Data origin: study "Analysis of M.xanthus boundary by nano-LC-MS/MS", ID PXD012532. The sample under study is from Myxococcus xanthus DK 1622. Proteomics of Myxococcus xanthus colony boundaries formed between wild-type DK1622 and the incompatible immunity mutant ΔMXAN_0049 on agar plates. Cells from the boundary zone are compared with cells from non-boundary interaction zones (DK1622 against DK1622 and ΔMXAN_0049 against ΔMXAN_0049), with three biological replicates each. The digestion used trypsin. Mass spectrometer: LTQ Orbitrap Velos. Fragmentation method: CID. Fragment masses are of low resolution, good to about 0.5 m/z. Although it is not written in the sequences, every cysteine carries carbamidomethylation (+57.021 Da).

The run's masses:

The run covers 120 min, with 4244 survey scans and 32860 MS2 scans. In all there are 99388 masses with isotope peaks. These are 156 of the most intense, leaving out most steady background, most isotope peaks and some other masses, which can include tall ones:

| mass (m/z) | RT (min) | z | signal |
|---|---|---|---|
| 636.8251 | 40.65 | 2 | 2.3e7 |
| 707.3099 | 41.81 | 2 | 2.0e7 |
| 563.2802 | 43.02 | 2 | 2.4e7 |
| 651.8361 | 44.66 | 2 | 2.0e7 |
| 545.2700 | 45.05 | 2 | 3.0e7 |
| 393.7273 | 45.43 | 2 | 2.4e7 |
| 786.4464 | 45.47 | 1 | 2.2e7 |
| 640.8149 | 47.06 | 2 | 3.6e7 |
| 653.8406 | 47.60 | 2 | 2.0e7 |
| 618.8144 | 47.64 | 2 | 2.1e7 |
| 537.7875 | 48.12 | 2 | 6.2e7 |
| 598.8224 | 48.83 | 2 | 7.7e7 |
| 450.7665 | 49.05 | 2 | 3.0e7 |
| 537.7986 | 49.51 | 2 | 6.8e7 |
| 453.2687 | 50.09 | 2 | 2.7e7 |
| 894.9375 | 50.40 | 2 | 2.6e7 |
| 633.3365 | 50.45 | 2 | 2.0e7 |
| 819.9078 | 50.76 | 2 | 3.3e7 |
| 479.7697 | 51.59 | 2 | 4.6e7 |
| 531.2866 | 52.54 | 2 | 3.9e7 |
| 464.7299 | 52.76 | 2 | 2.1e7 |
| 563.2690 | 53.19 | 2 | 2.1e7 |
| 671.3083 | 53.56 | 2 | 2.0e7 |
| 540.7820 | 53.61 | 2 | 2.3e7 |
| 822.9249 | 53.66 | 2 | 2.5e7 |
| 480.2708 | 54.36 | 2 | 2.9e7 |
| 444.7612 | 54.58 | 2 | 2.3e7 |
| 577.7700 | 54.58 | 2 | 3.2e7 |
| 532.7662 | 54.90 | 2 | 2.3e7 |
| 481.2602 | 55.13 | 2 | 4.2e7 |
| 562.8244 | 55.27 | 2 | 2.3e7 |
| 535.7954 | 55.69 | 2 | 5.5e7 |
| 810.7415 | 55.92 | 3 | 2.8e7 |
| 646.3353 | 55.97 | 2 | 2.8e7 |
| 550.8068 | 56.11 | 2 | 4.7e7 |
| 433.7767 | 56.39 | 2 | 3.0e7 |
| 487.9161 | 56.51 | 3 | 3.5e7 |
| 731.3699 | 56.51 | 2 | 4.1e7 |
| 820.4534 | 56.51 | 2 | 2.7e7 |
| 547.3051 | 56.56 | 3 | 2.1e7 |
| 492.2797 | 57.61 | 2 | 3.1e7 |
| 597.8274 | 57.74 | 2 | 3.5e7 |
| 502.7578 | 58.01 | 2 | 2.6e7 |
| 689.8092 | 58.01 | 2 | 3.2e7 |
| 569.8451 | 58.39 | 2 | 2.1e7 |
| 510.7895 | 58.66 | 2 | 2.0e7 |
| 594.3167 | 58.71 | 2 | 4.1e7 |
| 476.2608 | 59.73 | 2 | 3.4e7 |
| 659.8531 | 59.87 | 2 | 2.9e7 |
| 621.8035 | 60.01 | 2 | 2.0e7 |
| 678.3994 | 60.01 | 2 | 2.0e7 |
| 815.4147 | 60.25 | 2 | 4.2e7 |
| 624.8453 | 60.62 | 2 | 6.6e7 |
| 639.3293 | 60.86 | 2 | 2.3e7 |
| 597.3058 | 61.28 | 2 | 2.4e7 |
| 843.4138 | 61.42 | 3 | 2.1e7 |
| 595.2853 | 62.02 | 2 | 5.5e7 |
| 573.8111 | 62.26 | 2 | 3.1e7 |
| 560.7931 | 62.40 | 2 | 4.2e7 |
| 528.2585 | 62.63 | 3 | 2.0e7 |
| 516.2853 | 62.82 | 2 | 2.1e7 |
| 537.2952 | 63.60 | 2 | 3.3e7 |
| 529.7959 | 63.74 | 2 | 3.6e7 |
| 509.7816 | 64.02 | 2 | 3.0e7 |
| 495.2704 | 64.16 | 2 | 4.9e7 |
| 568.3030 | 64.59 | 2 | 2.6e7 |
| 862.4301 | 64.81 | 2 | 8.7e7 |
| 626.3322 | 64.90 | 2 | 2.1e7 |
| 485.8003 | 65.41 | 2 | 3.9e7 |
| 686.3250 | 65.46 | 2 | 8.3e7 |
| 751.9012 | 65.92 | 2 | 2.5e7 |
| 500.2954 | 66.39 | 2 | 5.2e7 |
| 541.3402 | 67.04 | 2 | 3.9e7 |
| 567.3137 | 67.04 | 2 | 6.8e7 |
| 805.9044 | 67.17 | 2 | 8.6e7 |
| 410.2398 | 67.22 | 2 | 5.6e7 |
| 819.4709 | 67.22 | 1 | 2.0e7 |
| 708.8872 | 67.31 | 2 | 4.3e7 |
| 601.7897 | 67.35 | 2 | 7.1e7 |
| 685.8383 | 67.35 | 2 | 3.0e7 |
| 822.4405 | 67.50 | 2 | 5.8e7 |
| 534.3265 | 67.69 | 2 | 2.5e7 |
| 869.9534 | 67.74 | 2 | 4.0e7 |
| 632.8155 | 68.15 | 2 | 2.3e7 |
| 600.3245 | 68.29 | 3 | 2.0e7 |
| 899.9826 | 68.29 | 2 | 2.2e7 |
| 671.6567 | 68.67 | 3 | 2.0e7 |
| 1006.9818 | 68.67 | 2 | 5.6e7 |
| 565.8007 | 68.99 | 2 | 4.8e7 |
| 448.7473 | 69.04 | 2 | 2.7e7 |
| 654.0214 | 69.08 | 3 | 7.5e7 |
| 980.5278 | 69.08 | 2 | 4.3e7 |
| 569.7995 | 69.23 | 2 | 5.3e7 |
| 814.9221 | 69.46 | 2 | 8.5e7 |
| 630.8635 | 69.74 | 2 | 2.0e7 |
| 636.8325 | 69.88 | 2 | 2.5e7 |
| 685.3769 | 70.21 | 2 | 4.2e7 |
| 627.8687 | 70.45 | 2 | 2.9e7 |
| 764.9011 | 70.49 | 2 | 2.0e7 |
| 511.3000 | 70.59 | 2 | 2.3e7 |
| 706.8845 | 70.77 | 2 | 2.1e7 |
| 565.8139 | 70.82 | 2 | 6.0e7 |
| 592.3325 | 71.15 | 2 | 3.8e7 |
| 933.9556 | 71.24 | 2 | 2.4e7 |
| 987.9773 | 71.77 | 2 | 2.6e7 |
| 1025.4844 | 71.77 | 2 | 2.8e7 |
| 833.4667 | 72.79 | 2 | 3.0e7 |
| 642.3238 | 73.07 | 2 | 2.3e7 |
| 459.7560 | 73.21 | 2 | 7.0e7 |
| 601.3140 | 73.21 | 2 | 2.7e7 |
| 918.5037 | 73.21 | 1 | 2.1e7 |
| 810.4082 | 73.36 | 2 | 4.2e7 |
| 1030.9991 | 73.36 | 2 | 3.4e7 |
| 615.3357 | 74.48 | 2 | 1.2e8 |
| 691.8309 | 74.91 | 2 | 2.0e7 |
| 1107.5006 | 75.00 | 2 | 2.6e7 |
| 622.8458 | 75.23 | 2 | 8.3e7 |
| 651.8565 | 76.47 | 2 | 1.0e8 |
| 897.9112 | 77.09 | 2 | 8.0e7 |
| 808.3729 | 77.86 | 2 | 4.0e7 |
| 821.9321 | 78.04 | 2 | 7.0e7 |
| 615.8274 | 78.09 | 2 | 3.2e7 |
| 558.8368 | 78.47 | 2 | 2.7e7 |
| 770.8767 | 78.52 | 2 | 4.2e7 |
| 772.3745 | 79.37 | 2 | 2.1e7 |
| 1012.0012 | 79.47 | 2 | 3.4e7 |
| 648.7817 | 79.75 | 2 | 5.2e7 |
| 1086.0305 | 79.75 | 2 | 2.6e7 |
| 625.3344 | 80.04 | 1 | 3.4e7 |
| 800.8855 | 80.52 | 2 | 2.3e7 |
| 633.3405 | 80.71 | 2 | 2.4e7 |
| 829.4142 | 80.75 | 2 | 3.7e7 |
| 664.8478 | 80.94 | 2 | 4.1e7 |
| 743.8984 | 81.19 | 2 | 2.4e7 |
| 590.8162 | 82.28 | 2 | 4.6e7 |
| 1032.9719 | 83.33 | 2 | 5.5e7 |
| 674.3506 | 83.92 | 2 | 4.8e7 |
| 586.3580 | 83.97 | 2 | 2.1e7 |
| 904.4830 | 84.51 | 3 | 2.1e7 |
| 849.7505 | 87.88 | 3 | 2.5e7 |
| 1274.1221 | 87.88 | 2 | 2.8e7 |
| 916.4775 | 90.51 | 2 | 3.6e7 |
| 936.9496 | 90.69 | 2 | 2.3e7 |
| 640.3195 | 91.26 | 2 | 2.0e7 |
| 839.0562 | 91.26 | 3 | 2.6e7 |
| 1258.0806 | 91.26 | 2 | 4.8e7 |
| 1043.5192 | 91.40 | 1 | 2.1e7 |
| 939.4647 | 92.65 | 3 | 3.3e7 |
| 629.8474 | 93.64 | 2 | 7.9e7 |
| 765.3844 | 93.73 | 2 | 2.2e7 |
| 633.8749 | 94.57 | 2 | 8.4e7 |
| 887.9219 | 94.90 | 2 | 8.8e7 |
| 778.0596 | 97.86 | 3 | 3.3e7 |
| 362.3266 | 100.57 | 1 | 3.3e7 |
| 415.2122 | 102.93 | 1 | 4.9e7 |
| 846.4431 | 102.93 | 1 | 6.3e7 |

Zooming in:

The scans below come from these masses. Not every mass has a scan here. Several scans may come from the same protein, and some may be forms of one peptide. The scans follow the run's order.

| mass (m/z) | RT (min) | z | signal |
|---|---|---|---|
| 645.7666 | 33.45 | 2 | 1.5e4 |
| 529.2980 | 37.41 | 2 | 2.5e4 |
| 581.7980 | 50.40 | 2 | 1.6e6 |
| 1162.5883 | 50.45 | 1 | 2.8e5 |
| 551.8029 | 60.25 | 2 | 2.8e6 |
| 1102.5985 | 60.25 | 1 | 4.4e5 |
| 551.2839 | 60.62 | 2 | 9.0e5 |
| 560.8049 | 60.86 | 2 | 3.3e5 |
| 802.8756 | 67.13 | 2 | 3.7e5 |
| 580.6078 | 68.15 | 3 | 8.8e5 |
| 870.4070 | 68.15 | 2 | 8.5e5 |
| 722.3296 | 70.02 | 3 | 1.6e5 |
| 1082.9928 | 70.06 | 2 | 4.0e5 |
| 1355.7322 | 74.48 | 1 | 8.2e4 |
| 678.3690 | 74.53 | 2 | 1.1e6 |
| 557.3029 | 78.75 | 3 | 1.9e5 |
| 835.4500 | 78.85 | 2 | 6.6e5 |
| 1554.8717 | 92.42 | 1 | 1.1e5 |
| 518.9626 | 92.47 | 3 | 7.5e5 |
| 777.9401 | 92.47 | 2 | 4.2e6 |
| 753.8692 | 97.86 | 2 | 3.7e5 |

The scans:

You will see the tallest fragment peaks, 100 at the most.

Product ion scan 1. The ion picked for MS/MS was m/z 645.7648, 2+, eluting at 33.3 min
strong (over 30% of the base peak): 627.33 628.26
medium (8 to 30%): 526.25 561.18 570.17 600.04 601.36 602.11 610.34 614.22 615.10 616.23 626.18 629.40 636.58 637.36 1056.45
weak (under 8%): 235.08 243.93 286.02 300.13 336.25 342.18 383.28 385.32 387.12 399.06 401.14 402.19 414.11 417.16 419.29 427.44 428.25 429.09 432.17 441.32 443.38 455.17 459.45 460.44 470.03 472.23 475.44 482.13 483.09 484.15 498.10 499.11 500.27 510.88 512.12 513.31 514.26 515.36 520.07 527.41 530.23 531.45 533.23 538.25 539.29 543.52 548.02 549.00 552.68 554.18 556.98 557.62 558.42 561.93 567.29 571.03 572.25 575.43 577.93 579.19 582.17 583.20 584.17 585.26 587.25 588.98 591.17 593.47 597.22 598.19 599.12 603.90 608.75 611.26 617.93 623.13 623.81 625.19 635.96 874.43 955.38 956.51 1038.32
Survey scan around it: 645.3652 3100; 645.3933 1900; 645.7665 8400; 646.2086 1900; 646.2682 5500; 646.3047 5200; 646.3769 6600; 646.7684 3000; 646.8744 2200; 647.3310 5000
Sequences that fit: {"MGEVHEGNTTTD": 0.98}
Source protein: Elongation factor G 2 (fusA2, Q1D777)
Annotation:
235.08	y2
336.25	y3
874.43	y8
417.16	b4
554.18	b5
1056.45	b10
300.13	b3-H2O
526.25	a5
636.58	precursor-H2O²⁺

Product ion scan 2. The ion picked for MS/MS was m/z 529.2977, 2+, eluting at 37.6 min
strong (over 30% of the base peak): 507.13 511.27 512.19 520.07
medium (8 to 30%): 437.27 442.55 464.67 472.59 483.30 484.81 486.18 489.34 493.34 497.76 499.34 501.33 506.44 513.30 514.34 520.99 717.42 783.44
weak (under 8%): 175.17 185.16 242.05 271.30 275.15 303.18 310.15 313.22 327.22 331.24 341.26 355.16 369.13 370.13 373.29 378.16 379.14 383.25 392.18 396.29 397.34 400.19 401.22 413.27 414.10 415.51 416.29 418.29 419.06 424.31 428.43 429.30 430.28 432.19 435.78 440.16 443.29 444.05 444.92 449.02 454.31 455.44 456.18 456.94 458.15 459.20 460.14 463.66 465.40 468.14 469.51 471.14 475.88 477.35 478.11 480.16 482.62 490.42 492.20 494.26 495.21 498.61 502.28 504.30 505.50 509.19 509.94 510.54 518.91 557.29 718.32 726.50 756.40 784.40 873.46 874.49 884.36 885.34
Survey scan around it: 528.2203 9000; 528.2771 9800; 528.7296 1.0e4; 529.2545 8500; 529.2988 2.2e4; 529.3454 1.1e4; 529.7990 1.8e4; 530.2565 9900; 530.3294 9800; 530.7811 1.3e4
Sequences that fit: {"LAGVTDPEKK": 0.99}
Source protein: GMP synthase [glutamine-hydrolyzing] (guaA, Q1D5W6)
Annotation:
275.15	y2
501.33	y4
717.42	y6
873.46	y8
437.27	y8²⁺
185.16	b2
341.26	b4
557.29	b6
783.44	b8
483.30	y4-H2O
424.31	b5-H2O
313.22	a4
520.07	precursor-H2O²⁺
502.28	y4 M+1
718.32	y6 M+1
784.40	b8 M+1

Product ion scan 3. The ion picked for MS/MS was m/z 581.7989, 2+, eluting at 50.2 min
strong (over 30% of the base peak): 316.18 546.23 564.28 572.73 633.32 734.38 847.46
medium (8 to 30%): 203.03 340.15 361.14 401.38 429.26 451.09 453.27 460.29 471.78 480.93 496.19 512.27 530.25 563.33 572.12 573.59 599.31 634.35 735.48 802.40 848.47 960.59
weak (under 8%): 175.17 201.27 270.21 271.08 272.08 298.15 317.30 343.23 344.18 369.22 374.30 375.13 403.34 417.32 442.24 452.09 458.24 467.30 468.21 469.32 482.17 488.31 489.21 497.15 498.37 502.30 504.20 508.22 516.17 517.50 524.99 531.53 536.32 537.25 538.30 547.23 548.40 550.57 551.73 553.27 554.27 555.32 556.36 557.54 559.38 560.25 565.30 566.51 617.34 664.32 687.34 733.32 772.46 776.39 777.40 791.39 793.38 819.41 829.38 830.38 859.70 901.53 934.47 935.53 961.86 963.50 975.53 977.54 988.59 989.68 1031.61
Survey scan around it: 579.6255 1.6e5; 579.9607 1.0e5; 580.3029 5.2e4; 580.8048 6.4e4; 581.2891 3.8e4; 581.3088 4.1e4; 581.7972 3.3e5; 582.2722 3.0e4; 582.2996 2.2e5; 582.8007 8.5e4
Sequences that fit: {"MAILTSGQGER": 0.99}
Source protein: DUF4139 domain-containing protein (MXAN_0657, Q1DEJ8)
Annotation:
361.14	y3
489.21	y4
546.23	y5
633.32	y6
734.38	y7
847.46	y8
960.59	y9
480.93	y9²⁺
1031.61	y10
203.03	b2
316.18	b3
429.26	b4
530.25	b5
617.34	b6
802.40	b8
829.38	y8-H2O
471.78	y9-H2O²⁺
298.15	b3-H2O
512.27	b5-H2O
599.31	b6-H2O
572.73	precursor-H2O²⁺
547.23	y5 M+1
634.35	y6 M+1
735.48	y7 M+1
848.47	y8 M+1

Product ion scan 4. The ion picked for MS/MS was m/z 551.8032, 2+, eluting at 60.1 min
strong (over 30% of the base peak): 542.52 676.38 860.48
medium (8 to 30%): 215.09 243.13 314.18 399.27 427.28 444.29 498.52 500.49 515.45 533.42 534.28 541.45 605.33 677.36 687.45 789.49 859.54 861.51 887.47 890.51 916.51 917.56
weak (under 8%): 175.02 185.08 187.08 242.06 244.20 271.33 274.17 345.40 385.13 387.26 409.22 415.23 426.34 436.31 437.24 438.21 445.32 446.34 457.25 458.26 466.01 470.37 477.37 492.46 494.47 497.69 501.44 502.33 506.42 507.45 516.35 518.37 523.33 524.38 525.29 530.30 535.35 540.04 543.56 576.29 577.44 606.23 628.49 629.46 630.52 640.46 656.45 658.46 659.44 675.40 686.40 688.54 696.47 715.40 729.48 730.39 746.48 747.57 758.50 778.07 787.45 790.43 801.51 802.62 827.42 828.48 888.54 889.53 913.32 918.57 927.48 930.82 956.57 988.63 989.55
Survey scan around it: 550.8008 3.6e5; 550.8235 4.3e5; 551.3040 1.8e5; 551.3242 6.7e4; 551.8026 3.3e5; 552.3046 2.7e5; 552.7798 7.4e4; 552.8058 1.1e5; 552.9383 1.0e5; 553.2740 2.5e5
Sequences that fit: {"LEAIASELEK": 0.99}
Source protein: DUF4139 domain-containing protein (MXAN_0657, Q1DEJ8)
Annotation:
518.37	y4
605.33	y5
676.38	y6
789.49	y7
860.48	y8
989.55	y9
243.13	b2
314.18	b3
427.28	b4
827.42	b8
956.57	b9
409.22	b4-H2O
696.47	b7-H2O
215.09	a2
399.27	a4
542.52	precursor-H2O²⁺
606.23	y5 M+1
677.36	y6 M+1
790.43	y7 M+1
828.48	b8 M+1
861.51	y8 M+1

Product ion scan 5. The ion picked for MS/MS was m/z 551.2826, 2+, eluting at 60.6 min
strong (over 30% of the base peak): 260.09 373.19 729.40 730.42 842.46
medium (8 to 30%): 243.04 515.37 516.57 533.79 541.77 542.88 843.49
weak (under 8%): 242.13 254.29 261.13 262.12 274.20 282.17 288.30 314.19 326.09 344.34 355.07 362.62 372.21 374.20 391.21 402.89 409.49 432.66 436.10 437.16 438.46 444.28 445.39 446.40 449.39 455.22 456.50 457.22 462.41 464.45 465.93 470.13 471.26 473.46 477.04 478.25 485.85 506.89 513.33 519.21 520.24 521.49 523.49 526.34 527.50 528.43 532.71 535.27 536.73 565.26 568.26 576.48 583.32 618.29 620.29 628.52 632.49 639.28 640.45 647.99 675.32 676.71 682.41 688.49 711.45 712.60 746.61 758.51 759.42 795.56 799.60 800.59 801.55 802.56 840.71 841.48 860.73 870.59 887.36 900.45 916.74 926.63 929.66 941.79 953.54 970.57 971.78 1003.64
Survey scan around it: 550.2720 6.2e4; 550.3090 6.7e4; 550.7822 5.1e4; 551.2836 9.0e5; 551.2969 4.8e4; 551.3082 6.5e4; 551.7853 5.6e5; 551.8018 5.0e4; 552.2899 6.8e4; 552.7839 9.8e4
Sequences that fit: {"MQLPLGAEDK": 0.99}
Source protein: Elongation factor G 2 (fusA2, Q1D777)
Annotation:
262.12	y2
391.21	y3
519.21	y5
729.40	y7
842.46	y8
970.57	y9
260.09	b2
373.19	b3
583.32	b5
640.45	b6
444.28	y4-H2O
953.54	y9-NH3
242.13	b2-H2O
243.04	b2-NH3
445.39	y4-H2O M+1
520.24	y5 M+1
730.42	y7 M+1
843.49	y8 M+1

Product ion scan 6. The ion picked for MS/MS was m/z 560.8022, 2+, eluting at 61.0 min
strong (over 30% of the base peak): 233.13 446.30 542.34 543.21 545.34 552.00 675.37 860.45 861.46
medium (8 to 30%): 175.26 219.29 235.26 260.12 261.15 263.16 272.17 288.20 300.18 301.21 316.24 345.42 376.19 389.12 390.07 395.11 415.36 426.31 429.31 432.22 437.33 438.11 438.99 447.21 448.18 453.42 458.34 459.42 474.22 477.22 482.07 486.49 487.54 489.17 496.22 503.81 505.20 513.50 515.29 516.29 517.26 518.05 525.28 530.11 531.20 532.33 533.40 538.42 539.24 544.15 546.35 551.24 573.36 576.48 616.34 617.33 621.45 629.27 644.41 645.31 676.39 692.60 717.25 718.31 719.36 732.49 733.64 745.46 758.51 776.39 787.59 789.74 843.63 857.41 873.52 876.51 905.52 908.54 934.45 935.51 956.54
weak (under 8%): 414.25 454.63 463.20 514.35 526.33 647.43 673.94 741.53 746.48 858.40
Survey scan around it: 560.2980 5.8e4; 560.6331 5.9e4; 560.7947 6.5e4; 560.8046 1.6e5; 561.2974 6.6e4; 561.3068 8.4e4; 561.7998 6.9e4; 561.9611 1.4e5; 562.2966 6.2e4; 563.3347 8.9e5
Sequences that fit: {"FIDEAVGTIR": 0.99}
Source protein: GMP synthase [glutamine-hydrolyzing] (guaA, Q1D5W6)
Annotation:
175.26	y1
288.20	y2
446.30	y4
545.34	y5
616.34	y6
745.46	y7
860.45	y8
261.15	b2
376.19	b3
505.20	b4
675.37	b6
956.54	y9-NH3
233.13	a2
477.22	a4
647.43	a6
552.00	precursor-H2O²⁺
447.21	y4 M+1
546.35	y5 M+1
617.33	y6 M+1
676.39	b6 M+1
746.48	y7 M+1
861.46	y8 M+1

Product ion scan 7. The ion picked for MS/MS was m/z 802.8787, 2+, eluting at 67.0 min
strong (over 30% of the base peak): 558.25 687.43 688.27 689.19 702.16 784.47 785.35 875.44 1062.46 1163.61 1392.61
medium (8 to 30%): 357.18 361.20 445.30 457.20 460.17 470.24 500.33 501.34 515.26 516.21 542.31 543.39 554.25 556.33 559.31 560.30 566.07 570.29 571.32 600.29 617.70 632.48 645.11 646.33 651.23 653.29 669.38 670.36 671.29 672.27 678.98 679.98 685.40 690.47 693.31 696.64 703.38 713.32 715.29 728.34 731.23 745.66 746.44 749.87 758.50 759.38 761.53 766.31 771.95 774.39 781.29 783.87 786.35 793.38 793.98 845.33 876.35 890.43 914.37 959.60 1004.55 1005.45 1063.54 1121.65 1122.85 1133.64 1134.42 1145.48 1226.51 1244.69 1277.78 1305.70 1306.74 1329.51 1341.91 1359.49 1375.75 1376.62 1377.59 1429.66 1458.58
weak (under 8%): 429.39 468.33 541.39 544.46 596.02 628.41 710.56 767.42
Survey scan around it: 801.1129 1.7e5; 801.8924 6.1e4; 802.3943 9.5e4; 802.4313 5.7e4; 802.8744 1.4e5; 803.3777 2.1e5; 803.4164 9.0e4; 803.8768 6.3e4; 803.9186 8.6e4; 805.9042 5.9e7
Sequences that fit: {"LVDNTGDEDWVDVK": 0.99}
Source protein: DUF4139 domain-containing protein (MXAN_0657, Q1DEJ8)
Annotation:
361.20	y3
460.17	y4
646.33	y5
890.43	y7
1005.45	y8
1062.46	y9
1163.61	y10
1392.61	y12
543.39	b5
600.29	b6
715.29	b7
1145.48	b10
1359.49	b12
1458.58	b13
628.41	y5-H2O
1226.51	b11-H2O
515.26	a5
793.98	precursor-H2O²⁺
1063.54	y9 M+1

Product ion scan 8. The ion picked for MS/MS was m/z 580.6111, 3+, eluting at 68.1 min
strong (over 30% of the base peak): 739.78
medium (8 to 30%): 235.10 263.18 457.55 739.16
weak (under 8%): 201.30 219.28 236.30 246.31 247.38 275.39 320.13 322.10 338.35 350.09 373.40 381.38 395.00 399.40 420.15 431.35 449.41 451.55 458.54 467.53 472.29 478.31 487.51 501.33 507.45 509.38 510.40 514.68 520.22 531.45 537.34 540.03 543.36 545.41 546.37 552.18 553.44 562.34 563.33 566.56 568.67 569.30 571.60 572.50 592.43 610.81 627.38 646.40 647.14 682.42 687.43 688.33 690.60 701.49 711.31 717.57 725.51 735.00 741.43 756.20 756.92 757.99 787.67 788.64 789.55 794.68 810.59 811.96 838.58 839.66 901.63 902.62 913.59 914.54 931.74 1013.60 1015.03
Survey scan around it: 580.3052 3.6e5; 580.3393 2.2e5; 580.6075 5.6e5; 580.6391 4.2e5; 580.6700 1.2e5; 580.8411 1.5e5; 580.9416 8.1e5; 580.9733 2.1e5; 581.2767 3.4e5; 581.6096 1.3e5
Sequences that fit: {"YVGEAMLDTMKPNDR": 0.99}
Source protein: DUF4139 domain-containing protein (MXAN_0657, Q1DEJ8)
Annotation:
646.40	y11²⁺
739.78	y13²⁺
263.18	b2
449.41	b4
235.10	a2

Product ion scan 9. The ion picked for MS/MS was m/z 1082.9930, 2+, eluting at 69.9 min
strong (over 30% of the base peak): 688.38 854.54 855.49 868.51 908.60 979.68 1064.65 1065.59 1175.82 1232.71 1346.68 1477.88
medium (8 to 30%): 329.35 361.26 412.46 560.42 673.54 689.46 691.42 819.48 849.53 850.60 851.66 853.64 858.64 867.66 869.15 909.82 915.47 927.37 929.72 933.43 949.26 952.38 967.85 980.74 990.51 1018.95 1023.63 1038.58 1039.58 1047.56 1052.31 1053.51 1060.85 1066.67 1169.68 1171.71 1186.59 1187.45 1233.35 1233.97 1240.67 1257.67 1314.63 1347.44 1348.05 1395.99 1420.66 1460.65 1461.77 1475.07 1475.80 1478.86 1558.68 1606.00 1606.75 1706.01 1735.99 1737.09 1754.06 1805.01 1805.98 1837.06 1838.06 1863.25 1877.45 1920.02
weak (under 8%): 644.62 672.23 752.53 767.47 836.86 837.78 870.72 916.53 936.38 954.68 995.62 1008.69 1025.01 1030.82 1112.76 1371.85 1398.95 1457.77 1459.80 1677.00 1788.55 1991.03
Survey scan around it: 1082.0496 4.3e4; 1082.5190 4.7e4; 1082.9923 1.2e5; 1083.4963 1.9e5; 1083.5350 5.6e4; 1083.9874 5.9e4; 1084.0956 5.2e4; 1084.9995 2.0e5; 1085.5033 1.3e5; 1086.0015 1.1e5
Sequences that fit: {"AGCAEAMQNGPVAGYPMVDVK": 0.99}
Source protein: Elongation factor G 2 (fusA2, Q1D777)
Annotation:
361.26	y3
688.38	y6
851.66	y7
908.60	y8
979.68	y9
1175.82	y11
1232.71	y12
1346.68	y13
1475.07	y14
1606.00	y15
1677.00	y16
1047.56	y20²⁺
560.42	b6
691.42	b7
819.48	b8
933.43	b9
990.51	b10
1186.59	b12
1257.67	b13
1314.63	b14
1477.88	b15
1706.01	b17
1805.01	b18
1920.02	b19
1457.77	y14-NH3
915.47	b9-H2O
1169.68	b12-NH3
1240.67	b13-NH3
1459.80	b15-H2O
1460.65	b15-NH3
1991.03	a20
689.46	y6 M+1
980.74	y9 M+1
1187.45	b12 M+1
1461.77	b15-NH3 M+1
1478.86	b15 M+1

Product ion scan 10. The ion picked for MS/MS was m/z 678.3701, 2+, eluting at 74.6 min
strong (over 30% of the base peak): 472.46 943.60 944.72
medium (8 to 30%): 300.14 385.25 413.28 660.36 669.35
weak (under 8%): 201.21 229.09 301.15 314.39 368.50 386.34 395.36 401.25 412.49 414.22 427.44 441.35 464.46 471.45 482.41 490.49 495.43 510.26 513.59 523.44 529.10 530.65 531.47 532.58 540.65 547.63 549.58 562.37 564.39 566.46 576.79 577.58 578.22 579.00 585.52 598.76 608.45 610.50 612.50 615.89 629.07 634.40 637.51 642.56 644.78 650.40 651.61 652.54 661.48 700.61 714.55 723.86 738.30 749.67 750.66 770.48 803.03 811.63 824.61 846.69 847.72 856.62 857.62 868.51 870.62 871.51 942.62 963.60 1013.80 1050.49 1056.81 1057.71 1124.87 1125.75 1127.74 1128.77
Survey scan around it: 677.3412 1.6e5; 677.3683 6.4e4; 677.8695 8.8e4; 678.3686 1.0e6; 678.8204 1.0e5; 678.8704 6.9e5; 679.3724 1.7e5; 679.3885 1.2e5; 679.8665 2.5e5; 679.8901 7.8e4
Sequences that fit: {"VEALPPGFEAIGR": 0.99}
Source protein: GMP synthase [glutamine-hydrolyzing] (guaA, Q1D5W6)
Annotation:
749.67	y7
846.69	y8
943.60	y9
472.46	y9²⁺
1056.81	y10
529.10	y10²⁺
1127.74	y11
229.09	b2
300.14	b3
413.28	b4
510.26	b5
1124.87	b11
385.25	a4
669.35	precursor-H2O²⁺
414.22	b4 M+1
750.66	y7 M+1
847.72	y8 M+1
944.72	y9 M+1
1057.71	y10 M+1
1125.75	b11 M+1
1128.77	y11 M+1

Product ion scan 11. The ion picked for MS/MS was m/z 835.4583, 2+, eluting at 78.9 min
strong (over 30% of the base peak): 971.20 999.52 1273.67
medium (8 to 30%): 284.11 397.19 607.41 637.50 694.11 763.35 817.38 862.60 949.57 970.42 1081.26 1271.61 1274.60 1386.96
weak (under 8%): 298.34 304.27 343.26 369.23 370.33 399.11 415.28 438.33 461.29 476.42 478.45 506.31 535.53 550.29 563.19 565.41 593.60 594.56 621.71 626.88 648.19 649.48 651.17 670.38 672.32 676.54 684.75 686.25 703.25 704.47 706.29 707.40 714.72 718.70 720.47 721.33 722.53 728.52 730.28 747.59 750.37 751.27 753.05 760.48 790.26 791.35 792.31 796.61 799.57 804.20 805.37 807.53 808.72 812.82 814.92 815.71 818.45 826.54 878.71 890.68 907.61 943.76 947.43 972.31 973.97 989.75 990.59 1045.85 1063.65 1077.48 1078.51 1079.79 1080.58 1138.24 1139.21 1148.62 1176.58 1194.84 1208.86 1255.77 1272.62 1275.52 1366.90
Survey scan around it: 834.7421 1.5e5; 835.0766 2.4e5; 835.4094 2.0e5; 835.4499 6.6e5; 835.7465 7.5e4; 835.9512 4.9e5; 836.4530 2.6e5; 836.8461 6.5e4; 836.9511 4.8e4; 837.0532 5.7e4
Sequences that fit: {"AVLLPVQSVGVMGDER": 0.99}
Source protein: GMP synthase [glutamine-hydrolyzing] (guaA, Q1D5W6)
Annotation:
304.27	y2
607.41	y5
706.29	y6
763.35	y7
862.60	y8
949.57	y9
1077.48	y10
1273.67	y12
637.50	y12²⁺
1386.96	y13
694.11	y13²⁺
284.11	b3
397.19	b4
907.61	b9
1063.65	b11
1194.84	b12
1366.90	b14
704.47	b7-NH3
369.23	a4
565.41	a6
707.40	y6 M+1
1078.51	y10 M+1
1274.60	y12 M+1

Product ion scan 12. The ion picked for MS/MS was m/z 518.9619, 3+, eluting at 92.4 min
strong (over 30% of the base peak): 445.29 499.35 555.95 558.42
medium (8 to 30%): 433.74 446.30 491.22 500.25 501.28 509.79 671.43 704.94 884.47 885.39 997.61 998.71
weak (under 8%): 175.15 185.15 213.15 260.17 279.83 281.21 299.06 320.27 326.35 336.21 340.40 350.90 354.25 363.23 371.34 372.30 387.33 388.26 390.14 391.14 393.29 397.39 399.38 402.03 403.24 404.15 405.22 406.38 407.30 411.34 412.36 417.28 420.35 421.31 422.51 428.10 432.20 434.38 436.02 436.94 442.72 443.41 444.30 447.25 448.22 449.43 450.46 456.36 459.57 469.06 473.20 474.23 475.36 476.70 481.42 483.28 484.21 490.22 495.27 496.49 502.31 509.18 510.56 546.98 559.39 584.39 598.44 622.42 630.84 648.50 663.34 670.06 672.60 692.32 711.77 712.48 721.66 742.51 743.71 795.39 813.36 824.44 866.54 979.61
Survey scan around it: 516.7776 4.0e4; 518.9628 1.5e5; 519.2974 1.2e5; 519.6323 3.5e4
Sequences that fit: {"IPEDGSLTALLGQIK": 0.99}
Source protein: DUF4139 domain-containing protein (MXAN_0657, Q1DEJ8)
Annotation:
388.26	y3
445.29	y4
558.42	y5
671.43	y6
336.21	y6²⁺
742.51	y7
884.47	b9
442.72	b9²⁺
997.61	b10
499.35	b10²⁺
555.95	b11²⁺
584.39	b12²⁺
704.94	b14²⁺
795.39	b8-H2O
433.74	b9-H2O²⁺
446.30	y4 M+1
559.39	y5 M+1
672.60	y6 M+1
743.71	y7 M+1
885.39	b9 M+1
998.71	b10 M+1

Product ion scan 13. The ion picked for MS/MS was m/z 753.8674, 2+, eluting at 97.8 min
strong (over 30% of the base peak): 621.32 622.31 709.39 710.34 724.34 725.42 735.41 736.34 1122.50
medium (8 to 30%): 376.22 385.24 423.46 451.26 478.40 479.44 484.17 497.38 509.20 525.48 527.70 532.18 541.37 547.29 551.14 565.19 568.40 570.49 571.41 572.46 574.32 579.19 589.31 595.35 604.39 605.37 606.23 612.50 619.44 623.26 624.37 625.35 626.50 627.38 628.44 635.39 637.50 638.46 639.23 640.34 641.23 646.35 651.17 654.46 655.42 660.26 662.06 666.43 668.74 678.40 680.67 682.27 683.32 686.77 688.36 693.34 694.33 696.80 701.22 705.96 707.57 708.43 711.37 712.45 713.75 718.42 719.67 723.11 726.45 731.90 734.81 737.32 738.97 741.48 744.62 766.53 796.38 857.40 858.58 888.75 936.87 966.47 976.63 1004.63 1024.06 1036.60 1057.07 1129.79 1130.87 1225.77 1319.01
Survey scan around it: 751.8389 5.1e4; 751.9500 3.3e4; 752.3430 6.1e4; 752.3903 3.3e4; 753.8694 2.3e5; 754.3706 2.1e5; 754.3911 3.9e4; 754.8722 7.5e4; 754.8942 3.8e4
Sequences that fit: {"CDPFVFEAGVPVLG": 0.70}
Source protein: GMP synthase [glutamine-hydrolyzing] (guaA, Q1D5W6), if the peptide is right
Annotation:
385.24	y4
484.17	y5
541.37	y6
612.50	y7
741.48	y8
619.44	b5
766.53	b6
966.47	b8
1122.50	b10

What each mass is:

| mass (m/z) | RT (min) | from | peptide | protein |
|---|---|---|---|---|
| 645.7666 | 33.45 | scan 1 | MGEVHEGNTTTD | fusA2 |
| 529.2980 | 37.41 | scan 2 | LAGVTDPEKK | guaA |
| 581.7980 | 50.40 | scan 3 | MAILTSGQGER | DUF4139 domain-containing protein (Q1DEJ8) |
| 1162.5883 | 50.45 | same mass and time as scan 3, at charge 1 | MAILTSGQGER | DUF4139 domain-containing protein (Q1DEJ8) |
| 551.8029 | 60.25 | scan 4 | LEAIASELEK | DUF4139 domain-containing protein (Q1DEJ8) |
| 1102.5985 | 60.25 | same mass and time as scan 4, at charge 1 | LEAIASELEK | DUF4139 domain-containing protein (Q1DEJ8) |
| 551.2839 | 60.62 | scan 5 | MQLPLGAEDK | fusA2 |
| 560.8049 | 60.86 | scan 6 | FIDEAVGTIR | guaA |
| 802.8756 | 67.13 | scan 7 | LVDNTGDEDWVDVK | DUF4139 domain-containing protein (Q1DEJ8) |
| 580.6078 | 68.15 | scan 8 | YVGEAMLDTMKPNDR | DUF4139 domain-containing protein (Q1DEJ8) |
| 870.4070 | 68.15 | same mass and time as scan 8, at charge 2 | YVGEAMLDTMKPNDR | DUF4139 domain-containing protein (Q1DEJ8) |
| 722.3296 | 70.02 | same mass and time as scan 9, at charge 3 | AGCAEAMQNGPVAGYPMVDVK | fusA2 |
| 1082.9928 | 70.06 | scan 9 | AGCAEAMQNGPVAGYPMVDVK | fusA2 |
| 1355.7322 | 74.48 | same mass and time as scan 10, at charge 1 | VEALPPGFEAIGR | guaA |
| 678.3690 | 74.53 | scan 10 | VEALPPGFEAIGR | guaA |
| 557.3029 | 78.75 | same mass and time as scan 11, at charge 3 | AVLLPVQSVGVMGDER | guaA |
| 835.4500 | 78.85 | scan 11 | AVLLPVQSVGVMGDER | guaA |
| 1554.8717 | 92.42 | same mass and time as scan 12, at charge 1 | IPEDGSLTALLGQIK | DUF4139 domain-containing protein (Q1DEJ8) |
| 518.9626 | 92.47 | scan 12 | IPEDGSLTALLGQIK | DUF4139 domain-containing protein (Q1DEJ8) |
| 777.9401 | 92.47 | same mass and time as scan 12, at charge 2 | IPEDGSLTALLGQIK | DUF4139 domain-containing protein (Q1DEJ8) |
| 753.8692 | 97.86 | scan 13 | CDPFVFEAGVPVLG (uncertain) | guaA, if the peptide is right |

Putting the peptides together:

- Scans 1, 5 and 9: 3 peptides of Elongation factor G 2 (fusA2, Q1D777). These scans cover residues 40-51, 166-175 and 548-568 of its 691 residues.
- Scans 2, 6, 10 and 11: 4 peptides of GMP synthase [glutamine-hydrolyzing] (guaA, Q1D5W6). These scans cover residues 139-151, 205-214, 291-300 and 441-456 of its 517 residues. Scan 13 may belong here too.
- Scans 3, 4, 7, 8 and 12: 5 peptides of DUF4139 domain-containing protein (MXAN_0657, Q1DEJ8). These scans cover residues 93-107, 192-202, 236-249, 431-445 and 647-656 of its 681 residues.